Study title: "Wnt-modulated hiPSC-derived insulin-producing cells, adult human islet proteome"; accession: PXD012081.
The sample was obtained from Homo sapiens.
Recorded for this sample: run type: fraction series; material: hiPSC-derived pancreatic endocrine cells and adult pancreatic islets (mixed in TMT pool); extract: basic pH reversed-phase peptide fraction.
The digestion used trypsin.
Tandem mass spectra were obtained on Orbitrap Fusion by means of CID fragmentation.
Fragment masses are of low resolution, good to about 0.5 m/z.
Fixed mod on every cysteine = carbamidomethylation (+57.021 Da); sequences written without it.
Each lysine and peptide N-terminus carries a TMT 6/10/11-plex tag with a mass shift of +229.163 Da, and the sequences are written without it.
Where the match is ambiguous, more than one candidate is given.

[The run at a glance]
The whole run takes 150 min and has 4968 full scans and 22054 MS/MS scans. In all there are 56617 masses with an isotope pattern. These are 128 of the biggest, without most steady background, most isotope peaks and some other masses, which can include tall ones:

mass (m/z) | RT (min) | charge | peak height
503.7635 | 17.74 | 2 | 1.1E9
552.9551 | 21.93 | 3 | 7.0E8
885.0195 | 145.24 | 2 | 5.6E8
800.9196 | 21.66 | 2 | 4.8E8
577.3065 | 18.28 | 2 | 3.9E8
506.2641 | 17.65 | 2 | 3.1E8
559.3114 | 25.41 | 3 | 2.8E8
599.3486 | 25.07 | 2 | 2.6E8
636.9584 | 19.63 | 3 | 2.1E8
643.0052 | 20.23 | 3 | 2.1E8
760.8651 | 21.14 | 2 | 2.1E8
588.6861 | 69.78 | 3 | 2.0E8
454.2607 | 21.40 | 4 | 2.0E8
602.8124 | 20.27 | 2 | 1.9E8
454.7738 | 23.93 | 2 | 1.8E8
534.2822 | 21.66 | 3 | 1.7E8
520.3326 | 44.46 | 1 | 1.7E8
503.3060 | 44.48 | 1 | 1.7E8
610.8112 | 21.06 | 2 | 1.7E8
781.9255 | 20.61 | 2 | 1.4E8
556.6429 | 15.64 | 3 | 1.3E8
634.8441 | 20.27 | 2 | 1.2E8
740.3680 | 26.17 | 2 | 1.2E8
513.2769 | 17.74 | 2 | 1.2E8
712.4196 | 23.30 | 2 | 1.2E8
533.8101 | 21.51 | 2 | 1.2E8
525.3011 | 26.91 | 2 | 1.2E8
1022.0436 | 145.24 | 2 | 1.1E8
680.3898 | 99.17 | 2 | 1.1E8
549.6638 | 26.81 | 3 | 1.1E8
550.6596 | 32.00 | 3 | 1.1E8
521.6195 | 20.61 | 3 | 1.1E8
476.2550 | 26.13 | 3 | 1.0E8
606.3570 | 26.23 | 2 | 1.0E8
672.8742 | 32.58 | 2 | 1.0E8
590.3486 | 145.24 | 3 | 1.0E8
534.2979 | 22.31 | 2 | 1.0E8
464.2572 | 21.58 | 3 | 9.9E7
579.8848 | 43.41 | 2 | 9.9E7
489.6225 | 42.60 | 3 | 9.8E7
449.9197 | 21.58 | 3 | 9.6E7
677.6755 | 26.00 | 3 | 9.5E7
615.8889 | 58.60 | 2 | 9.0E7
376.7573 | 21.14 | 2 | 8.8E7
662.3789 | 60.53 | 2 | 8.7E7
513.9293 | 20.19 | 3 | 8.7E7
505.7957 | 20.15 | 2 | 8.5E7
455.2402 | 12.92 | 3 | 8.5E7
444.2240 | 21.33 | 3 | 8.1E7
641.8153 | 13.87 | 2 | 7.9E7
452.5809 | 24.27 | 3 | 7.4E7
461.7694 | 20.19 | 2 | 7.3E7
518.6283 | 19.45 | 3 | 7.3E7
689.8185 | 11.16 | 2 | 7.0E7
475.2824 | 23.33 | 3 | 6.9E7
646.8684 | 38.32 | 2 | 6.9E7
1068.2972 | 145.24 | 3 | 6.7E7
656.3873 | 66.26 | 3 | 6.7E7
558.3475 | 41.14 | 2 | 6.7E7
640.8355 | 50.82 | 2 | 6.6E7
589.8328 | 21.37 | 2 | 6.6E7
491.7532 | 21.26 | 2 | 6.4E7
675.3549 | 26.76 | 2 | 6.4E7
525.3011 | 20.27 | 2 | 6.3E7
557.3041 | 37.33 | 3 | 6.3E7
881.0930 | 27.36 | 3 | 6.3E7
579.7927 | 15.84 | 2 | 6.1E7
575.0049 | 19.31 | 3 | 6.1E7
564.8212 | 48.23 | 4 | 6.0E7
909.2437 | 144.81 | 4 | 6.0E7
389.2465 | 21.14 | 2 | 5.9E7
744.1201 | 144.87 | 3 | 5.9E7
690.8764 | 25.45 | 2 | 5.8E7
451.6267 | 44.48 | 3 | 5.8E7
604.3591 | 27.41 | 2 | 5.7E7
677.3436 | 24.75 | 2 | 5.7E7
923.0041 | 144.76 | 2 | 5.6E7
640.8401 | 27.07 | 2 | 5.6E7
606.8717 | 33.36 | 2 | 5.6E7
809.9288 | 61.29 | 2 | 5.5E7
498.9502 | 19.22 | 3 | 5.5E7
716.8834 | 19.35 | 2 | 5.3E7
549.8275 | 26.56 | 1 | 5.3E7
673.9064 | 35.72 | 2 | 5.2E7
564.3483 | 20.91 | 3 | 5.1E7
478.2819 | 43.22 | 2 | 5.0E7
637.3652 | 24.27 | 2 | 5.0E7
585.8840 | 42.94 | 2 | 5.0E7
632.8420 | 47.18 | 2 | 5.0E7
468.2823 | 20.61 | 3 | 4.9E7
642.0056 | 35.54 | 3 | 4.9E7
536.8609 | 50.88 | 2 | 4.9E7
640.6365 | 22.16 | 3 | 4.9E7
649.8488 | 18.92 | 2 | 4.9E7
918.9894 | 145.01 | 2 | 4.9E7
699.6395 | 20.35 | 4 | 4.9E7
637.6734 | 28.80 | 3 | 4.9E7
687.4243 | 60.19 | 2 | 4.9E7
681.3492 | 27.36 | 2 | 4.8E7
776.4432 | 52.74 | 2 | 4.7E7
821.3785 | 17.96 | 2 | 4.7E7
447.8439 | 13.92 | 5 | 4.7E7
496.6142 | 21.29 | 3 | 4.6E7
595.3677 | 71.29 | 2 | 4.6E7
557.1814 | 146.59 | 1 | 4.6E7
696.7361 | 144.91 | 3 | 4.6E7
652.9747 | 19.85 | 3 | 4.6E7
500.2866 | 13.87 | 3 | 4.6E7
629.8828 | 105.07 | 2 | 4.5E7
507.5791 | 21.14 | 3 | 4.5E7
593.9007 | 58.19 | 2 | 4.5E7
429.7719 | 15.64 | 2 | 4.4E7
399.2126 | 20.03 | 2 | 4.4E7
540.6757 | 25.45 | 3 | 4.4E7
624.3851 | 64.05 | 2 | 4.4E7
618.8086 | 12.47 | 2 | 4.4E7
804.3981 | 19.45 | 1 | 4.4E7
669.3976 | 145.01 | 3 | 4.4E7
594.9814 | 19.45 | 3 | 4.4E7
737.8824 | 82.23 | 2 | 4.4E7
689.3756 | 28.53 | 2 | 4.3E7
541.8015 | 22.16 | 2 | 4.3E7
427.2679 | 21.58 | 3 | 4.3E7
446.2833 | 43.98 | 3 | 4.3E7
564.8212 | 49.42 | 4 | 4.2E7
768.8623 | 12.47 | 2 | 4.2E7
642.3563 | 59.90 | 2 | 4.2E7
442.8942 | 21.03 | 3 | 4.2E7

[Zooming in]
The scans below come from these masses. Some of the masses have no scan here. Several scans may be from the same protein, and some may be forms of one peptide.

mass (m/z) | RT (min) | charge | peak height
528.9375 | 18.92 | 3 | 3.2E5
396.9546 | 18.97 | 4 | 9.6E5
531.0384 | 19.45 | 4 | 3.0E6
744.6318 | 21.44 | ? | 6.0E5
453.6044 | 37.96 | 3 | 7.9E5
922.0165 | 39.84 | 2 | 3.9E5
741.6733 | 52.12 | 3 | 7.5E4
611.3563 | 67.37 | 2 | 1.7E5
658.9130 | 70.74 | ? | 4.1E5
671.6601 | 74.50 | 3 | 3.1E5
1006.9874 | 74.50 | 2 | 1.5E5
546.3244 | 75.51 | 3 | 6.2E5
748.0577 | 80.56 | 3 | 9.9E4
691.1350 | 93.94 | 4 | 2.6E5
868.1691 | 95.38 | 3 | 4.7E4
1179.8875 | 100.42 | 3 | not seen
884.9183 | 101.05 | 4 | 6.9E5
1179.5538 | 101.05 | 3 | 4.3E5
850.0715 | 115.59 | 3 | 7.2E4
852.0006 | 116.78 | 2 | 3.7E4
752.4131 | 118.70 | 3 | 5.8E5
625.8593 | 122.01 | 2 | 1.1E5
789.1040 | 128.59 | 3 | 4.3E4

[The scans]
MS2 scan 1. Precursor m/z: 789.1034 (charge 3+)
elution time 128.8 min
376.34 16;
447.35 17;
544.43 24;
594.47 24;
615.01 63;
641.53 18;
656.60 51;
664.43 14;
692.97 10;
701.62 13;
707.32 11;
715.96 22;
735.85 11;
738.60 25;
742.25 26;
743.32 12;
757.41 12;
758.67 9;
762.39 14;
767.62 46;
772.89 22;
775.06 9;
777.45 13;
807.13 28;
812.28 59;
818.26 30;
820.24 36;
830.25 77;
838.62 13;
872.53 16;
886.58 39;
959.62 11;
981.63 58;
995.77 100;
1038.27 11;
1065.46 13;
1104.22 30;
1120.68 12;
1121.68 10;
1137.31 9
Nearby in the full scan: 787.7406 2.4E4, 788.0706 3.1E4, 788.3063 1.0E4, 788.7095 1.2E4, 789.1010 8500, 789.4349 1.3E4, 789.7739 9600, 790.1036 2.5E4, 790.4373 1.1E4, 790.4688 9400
Peptide candidates:
#1 YKESFDVGCNLFAK	98%
Source protein: Chloride intracellular channel protein 2 (CLIC2, O15247)
Fragment ions:
ion	m/z
y1+	376.34
y2+	447.35
y3+	594.47
b6++	615.01
b7++	664.43
b8++	692.97
y4+	707.32
b9++	772.89
b10++	830.25
b11++	886.58
y6+	981.63
b13++	995.77
y8-NH3+	1120.68
y8-NH3+ isotope	1121.68

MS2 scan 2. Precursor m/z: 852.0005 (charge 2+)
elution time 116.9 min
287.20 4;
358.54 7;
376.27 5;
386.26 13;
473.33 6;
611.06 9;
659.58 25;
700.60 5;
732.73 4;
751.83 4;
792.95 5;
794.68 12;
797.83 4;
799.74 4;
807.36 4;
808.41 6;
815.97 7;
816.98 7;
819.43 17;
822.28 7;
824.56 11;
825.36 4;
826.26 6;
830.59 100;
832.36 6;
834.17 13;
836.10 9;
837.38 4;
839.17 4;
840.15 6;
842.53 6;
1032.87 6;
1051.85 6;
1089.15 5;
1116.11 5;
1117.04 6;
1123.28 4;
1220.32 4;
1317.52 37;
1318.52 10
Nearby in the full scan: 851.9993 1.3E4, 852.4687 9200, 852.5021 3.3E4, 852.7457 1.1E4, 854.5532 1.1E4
Peptide candidates:
#1 GVPPPSITWYK	98%
Source protein: Protein sidekick-2 (SDK2, Q58EX2)
Fragment ions:
ion	m/z
b1+	287.20
y1+	376.27
b2+	386.26
y8++	611.06
y9++	659.58
y4-H2O+	808.41
y4+	826.26
y9+	1317.52
y9+ isotope	1318.52

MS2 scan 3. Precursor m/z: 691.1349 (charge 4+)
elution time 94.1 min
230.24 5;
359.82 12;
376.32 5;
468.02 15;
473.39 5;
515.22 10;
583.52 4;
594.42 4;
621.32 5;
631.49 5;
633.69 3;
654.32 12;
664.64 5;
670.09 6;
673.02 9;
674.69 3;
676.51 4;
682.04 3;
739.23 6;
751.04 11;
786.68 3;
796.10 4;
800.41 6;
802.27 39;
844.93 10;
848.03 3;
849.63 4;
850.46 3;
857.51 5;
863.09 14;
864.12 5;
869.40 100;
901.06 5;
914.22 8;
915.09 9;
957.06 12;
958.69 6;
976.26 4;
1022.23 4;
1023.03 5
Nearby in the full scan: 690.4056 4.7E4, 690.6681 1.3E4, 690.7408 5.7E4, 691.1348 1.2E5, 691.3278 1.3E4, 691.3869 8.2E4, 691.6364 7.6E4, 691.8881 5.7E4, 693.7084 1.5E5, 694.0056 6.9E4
Peptide candidates:
#1 EGQEEVLKEVVESEGERK	99%
Source protein: SWI/SNF complex subunit SMARCC2 (SMARCC2, Q8TAQ2)
Fragment ions:
ion	m/z
y4++	359.82
y6++	468.02
y2-NH3+	515.22
y9++	631.49
y13+++	654.32
b4+	673.02
b9++	751.04
b10++	800.41
b5+	802.27

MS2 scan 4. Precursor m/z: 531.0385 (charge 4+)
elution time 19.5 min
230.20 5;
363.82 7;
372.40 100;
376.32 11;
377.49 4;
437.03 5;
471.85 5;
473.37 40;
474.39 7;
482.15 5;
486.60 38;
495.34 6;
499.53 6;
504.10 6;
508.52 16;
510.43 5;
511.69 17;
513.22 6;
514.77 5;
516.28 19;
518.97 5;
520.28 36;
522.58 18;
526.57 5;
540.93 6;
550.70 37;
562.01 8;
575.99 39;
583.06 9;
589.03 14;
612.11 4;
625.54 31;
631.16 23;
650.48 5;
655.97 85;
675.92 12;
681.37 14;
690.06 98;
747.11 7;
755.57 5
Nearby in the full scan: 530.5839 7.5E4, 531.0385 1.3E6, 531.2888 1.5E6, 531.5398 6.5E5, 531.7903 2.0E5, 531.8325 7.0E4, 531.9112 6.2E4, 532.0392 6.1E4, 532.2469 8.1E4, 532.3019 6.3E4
Peptide candidates:
#1 RITCTCEVENRPK	99%
Source protein: N-chimaerin (CHN1, P15882)
Fragment ions:
ion	m/z
y4++	372.40
y1+	376.32
y2+	473.37
y2+ isotope	474.39
y6++	486.60
b2+	499.53
b6++	511.69
y7++ or b11+++	550.70
b7++	575.99
b8++	625.54
y8++	631.16
b9++	690.06
b10++	747.11

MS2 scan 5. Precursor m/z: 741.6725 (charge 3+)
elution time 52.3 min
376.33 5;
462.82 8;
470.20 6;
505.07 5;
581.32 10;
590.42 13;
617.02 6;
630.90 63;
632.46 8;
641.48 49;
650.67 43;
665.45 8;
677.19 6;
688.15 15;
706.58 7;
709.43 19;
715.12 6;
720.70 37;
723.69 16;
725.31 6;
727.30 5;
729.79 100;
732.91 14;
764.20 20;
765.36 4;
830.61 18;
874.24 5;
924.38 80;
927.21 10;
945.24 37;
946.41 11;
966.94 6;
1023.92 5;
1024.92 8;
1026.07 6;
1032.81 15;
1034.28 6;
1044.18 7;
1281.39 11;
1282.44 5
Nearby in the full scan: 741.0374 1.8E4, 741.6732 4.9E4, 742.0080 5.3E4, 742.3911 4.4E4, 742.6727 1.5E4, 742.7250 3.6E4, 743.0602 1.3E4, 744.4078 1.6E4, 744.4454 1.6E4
Peptide candidates:
#1 CN[Deamidated]CVCPGTVDTPSLQER	99%
Source protein: Dehydrogenase/reductase SDR family member 6 (BDH2, Q9BUT1)
Fragment ions:
ion	m/z
b5++	462.82
b8-H2O++	581.32
b8++	590.42
b9-H2O++	630.90
y5+	632.46
y12-H2O++	641.48
y12++	650.67
b3+	665.45
b4+	764.20
b4+ isotope	765.36
y7+	830.61
b5+	924.38
y8+	945.24
y8+ isotope	946.41
b16++	1024.92

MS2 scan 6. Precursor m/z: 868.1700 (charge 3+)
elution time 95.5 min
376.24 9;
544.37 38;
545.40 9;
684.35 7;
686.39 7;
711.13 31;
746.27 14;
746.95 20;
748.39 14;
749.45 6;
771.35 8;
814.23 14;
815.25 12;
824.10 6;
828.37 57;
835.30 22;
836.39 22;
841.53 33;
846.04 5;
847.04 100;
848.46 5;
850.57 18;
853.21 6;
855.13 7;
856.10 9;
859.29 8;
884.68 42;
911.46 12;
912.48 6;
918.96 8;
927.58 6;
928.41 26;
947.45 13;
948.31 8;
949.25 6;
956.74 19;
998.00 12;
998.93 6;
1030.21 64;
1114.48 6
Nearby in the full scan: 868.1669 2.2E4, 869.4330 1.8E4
Peptide candidates:
#1 VKPQPPLSDAYLSGM[Oxidation]PAK	99%
Source protein: Large proline-rich protein BAG6 (BAG6, P46379)
Fragment ions:
ion	m/z
y1+	376.24
y3+	544.37
y3+ isotope	545.40
b2+	686.39
b9++	711.13
b10++	746.95
y5+	748.39
b11++	828.37
y6+	835.30
b12++	884.68
b4+	911.46
b4+ isotope	912.48
b13-H2O++	918.96
b13++	928.41
b14-H2O++	947.45
b14++	956.74
b15++	1030.21

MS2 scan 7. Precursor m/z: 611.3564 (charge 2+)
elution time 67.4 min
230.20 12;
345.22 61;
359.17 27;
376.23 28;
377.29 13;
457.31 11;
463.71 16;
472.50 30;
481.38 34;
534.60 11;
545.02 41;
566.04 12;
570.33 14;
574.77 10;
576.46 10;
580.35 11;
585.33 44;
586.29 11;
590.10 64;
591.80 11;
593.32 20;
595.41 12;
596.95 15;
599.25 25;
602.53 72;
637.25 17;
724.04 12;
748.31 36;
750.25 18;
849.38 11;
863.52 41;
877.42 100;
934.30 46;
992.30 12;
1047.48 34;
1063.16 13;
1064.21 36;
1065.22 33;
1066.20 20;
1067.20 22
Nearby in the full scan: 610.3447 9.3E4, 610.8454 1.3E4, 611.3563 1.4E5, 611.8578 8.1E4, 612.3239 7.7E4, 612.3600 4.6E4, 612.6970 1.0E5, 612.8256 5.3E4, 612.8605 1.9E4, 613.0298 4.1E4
Peptide candidates:
#1 ELLYEGLR	99%
Source protein: Protein sidekick-2 (SDK2, Q58EX2)
Fragment ions:
ion	m/z
y3+	345.22
b1+	359.17
b2+	472.50
b3+	585.33
b3+ isotope	586.29
p-H2O++	602.53
y5+	637.25
b4+	748.31
y6+	750.25
y7+	863.52
b5+	877.42
b6+	934.30
b7+	1047.48

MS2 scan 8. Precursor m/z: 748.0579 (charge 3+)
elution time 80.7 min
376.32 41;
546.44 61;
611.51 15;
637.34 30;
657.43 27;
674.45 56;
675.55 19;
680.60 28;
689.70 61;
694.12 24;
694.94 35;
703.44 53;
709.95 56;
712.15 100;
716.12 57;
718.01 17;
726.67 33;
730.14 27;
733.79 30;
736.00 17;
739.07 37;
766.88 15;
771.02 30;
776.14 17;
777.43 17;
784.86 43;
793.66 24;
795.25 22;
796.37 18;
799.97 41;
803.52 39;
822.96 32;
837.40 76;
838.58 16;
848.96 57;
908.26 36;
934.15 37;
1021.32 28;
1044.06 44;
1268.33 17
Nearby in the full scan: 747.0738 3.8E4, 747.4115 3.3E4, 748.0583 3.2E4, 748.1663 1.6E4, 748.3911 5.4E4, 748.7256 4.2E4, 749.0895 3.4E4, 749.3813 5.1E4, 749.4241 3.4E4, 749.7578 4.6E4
Peptide candidates:
#1 YEDASLICSHYQGIK	99%
Source protein: Protein GREB1 (GREB1, Q4ZG55)
Fragment ions:
ion	m/z
y1+	376.32
y3+	546.44
y8++	611.51
b3+	637.34
y4-NH3+	657.43
y4+	674.45
y4+ isotope	675.55
b10++	703.44
b11-H2O++	776.14
b5-H2O+	777.43
b11++	784.86
b5+	795.25
y12++	803.52
y5+	837.40
y5+ isotope	838.58
b12++	848.96
b14++	934.15
b7+	1021.32

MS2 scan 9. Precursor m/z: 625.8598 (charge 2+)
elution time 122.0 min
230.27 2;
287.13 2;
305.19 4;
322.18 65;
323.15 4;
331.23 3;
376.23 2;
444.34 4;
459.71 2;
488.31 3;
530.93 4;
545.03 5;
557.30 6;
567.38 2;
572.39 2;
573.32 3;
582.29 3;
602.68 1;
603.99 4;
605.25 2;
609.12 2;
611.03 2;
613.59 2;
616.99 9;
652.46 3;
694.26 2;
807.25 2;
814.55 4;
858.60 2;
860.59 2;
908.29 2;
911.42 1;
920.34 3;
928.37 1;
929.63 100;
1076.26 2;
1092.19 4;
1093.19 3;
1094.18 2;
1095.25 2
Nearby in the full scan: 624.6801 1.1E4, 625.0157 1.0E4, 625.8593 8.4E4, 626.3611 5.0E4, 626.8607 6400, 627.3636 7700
Peptide candidates:
#1 TIIAWDFR	99%
Source protein: WD repeat-containing protein 25 (WDR25, Q64LD2)
Fragment ions:
ion	m/z
y2-NH3+	305.19
y2+	322.18
b1+	331.23
b2+	444.34
b3+	557.30
p-H2O++	616.99
y5+	694.26
b5+	814.55
y7+	920.34
b6+	929.63

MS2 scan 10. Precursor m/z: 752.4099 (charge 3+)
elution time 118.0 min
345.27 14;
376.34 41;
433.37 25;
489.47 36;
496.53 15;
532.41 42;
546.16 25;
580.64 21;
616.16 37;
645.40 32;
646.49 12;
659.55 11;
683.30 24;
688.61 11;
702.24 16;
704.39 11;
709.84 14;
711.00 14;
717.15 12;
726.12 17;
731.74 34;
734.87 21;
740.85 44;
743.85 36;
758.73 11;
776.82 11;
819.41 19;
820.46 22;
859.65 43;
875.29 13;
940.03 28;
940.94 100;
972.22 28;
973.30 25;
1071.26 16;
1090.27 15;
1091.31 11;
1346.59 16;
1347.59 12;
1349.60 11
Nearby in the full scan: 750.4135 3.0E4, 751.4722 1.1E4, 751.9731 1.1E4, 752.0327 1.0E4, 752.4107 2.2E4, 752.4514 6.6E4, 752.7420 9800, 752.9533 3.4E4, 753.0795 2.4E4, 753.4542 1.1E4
Peptide candidates:
#1 FVSGEEIVSASTDSQLK	90%
Source protein: E3 ubiquitin-protein ligase COP1 (COP1, Q8NHY2)
Fragment ions:
ion	m/z
y1+	376.34
y2+	489.47
b7++	496.53
b8++	546.16
b9-H2O++	580.64
b10-H2O++	616.16
b11-H2O++	659.55
y4+	704.39
b12-H2O++	709.84
b13++	776.82
y5+	819.41
y16++	940.03
b16++	940.94

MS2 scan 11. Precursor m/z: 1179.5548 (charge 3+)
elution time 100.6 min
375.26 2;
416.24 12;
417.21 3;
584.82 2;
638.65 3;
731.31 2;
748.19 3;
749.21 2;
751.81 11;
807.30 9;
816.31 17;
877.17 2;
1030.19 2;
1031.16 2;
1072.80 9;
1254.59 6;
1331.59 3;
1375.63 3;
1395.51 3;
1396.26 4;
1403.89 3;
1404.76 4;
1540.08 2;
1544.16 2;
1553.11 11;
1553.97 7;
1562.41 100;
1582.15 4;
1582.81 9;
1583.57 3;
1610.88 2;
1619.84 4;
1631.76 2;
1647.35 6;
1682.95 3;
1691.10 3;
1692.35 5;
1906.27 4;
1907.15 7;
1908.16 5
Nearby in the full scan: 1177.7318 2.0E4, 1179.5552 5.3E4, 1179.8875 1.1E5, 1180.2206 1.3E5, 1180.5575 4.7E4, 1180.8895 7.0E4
Peptide candidates:
#1 ADPAFGLESSGIAGTTSDEPERIEESGNDEAR	90%
Source protein: SWI/SNF complex subunit SMARCC2 (SMARCC2, Q8TAQ2)
Fragment ions:
ion	m/z
y3+	375.26
b2+	416.24
b2+ isotope	417.21
y11++	638.65
y7+	748.19
y7+ isotope	749.21
y13++ or b14++	751.81
y14++	816.31
y27++	1403.89
y12+	1404.76
y30-NH3++	1553.11
b29++	1582.15
b18+	1907.15
b18+ isotope	1908.16

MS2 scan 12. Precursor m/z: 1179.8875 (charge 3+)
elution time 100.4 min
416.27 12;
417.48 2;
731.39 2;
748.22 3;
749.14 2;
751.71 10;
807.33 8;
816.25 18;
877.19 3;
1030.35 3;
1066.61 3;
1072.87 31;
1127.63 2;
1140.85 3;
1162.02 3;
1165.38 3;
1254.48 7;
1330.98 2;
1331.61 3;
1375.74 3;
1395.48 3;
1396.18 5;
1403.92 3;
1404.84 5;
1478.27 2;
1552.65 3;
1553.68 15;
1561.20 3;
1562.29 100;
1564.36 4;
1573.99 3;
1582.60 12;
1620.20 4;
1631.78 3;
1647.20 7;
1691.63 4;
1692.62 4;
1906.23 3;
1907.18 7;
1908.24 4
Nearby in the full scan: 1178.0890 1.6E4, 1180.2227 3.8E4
Peptide candidates:
#1 ADPAFGLESSGIAGTTSDEPERIEESGNDEAR at M+1	45%
#2 ADPAFGLESSGIAGTTSDEPERIEESGN[Deamidated]DEAR	15%
A deamidated peptide is hard to tell from a heavier isotope of the unmodified one.
Source protein: SWI/SNF complex subunit SMARCC2 (SMARCC2, Q8TAQ2), if the peptide is right
Fragment ions (first sequence):
ion	m/z
b2+	416.27
y13++	751.71
y14++	816.25
y24++	1254.48
b24++	1330.98
y27++	1403.92
y12+	1404.84
y30++	1561.20
b18+	1907.18
b18+ isotope	1908.24

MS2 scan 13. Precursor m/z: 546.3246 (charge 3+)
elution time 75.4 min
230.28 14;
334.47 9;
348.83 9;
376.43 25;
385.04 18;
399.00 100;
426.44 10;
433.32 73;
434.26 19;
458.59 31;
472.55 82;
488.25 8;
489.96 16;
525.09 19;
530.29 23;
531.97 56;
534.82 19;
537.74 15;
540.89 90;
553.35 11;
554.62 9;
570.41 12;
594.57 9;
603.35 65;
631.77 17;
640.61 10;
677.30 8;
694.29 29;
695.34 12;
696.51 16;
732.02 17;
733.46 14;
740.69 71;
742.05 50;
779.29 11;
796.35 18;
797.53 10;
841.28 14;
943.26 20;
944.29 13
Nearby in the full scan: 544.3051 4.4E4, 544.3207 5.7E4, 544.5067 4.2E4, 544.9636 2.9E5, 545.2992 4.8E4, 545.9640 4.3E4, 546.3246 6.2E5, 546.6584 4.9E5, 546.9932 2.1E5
Peptide candidates:
#1 RALPEFFNGK	99%
Source protein: SWI/SNF complex subunit SMARCC2 (SMARCC2, Q8TAQ2) (or a close relative)
Fragment ions:
ion	m/z
b4++	334.47
b5++	399.00
y2+	433.32
y2+ isotope	434.26
b6++	472.55
y3-NH3+	530.29
b3-NH3+	553.35
b3+	570.41
b9++	631.77
y4-NH3+	677.30
y4+	694.29
y4+ isotope	695.34
b5+	796.35
b5+ isotope	797.53
y5+	841.28
b6+	943.26
b6+ isotope	944.29

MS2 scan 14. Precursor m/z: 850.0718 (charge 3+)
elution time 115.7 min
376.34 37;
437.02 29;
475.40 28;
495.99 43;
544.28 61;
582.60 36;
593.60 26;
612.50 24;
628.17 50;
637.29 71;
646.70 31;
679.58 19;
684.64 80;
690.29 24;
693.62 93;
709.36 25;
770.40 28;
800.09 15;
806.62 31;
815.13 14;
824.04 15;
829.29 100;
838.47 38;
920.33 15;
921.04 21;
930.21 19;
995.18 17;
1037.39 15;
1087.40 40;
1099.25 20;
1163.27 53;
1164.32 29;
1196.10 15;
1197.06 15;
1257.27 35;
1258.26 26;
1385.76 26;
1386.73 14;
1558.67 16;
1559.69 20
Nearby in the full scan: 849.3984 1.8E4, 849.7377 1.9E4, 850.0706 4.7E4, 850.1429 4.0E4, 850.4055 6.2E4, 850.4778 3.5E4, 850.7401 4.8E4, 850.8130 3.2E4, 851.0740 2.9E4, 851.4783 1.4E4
Peptide candidates:
#1 QCGDFSAFDWDGYGTHVK	90%
Source protein: Intelectin-2 (ITLN2, Q8WWU7)
Fragment ions:
ion	m/z
y1+	376.34
y2+	475.40
y7++	495.99
y3+	612.50
y9++	646.70
b4+	690.29
y5+	770.40
y14-H2O++	921.04
y14++	930.21
b16++	1037.39
b17++	1087.40
b11+	1558.67

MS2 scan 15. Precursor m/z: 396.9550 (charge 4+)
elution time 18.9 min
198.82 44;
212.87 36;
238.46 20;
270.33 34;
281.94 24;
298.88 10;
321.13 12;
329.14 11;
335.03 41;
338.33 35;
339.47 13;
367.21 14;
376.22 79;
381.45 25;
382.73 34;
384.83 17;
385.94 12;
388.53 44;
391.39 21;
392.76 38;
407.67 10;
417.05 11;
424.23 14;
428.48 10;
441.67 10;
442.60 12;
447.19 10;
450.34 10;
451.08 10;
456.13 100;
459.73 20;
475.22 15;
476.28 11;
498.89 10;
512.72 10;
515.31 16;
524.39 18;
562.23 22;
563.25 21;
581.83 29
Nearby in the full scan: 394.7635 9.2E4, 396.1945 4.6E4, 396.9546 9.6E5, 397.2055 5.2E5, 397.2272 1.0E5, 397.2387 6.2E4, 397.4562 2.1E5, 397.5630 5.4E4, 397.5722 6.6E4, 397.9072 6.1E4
Peptide candidates:
#1 GHDEELISHYR	99%
Source protein: Ubiquitin carboxyl-terminal hydrolase 25 (USP25, Q9UHP3)
Fragment ions:
ion	m/z
b2++	212.87
b3++	270.33
b4++	335.03
y5++ or y2+	338.33
p-H2O++++	392.76
b2+	424.23
b6++	456.13
y3+	475.22
y4+	562.23

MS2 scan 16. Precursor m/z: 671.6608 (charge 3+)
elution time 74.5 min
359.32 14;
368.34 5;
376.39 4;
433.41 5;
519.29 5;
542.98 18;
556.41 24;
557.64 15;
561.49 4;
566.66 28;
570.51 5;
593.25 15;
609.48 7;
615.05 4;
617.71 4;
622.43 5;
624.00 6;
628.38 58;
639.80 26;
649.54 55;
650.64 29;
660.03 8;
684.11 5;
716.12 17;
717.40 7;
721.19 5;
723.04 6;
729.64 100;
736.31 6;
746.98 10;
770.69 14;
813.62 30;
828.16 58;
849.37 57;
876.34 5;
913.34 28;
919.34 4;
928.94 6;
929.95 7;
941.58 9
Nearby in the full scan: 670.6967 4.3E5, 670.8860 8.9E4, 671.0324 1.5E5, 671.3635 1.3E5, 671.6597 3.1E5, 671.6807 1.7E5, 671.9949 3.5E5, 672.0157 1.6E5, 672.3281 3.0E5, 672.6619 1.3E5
Peptide candidates:
#1 CHACLNQALCPAAQGL	99%
Source protein: Endonuclease III-like protein 1 (NTHL1, P78549)
Fragment ions:
ion	m/z
y6+	556.41
b8++	593.25
b9++	649.54
y7+	716.12
b10++	729.64
b12++	813.62
b13++	849.37
b14++	913.34
b15++	941.58

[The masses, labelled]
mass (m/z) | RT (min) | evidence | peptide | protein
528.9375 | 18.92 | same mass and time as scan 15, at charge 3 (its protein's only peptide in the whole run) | GHDEELISHYR | USP25 (rests on one peptide)
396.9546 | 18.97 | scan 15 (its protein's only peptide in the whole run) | GHDEELISHYR | USP25 (rests on one peptide)
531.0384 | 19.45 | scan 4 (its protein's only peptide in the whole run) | RITCTCEVENRPK | CHN1 (rests on one peptide)
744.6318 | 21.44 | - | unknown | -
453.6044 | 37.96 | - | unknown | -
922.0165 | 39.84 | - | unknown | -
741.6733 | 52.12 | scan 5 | CN[Deamidated]CVCPGTVDTPSLQER | BDH2
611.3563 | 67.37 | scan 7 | ELLYEGLR | SDK2
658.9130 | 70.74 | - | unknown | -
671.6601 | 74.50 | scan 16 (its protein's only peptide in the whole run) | CHACLNQALCPAAQGL | NTHL1 (rests on one peptide)
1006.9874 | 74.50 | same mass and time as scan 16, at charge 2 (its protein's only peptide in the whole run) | CHACLNQALCPAAQGL | NTHL1 (rests on one peptide)
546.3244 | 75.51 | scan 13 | RALPEFFNGK | SMARCC2 (or a close relative)
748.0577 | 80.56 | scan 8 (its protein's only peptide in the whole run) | YEDASLICSHYQGIK | GREB1 (rests on one peptide)
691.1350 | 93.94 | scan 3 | EGQEEVLKEVVESEGERK | SMARCC2
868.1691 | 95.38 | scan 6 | VKPQPPLSDAYLSGM[Oxidation]PAK | BAG6
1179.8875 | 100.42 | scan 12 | ADPAFGLESSGIAGTTSDEPERIEESGNDEAR at M+1 (only a guess) | SMARCC2, if the peptide is right
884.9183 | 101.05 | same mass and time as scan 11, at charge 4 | ADPAFGLESSGIAGTTSDEPERIEESGNDEAR | SMARCC2
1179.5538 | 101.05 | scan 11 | ADPAFGLESSGIAGTTSDEPERIEESGNDEAR | SMARCC2
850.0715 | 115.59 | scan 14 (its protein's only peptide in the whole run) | QCGDFSAFDWDGYGTHVK | ITLN2 (rests on one peptide)
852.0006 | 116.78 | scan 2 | GVPPPSITWYK | SDK2
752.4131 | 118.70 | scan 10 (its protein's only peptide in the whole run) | FVSGEEIVSASTDSQLK | COP1 (rests on one peptide)
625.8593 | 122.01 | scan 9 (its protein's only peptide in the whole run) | TIIAWDFR | WDR25 (rests on one peptide)
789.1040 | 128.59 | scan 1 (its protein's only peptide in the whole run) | YKESFDVGCNLFAK | CLIC2 (rests on one peptide)

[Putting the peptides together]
- Scans 2 and 7: 2 peptides of Protein sidekick-2 (SDK2, Q58EX2). These scans cover residues 334-344 and 1543-1550 of its 2172 residues.
- Scans 3, 11 and 13: 3 peptides of SWI/SNF complex subunit SMARCC2 (SMARCC2, Q8TAQ2). These scans cover residues 444-453, 729-760 and 829-846 of its 1214 residues. 1 of the peptides could also come from a close relative. Scan 12 may belong here too.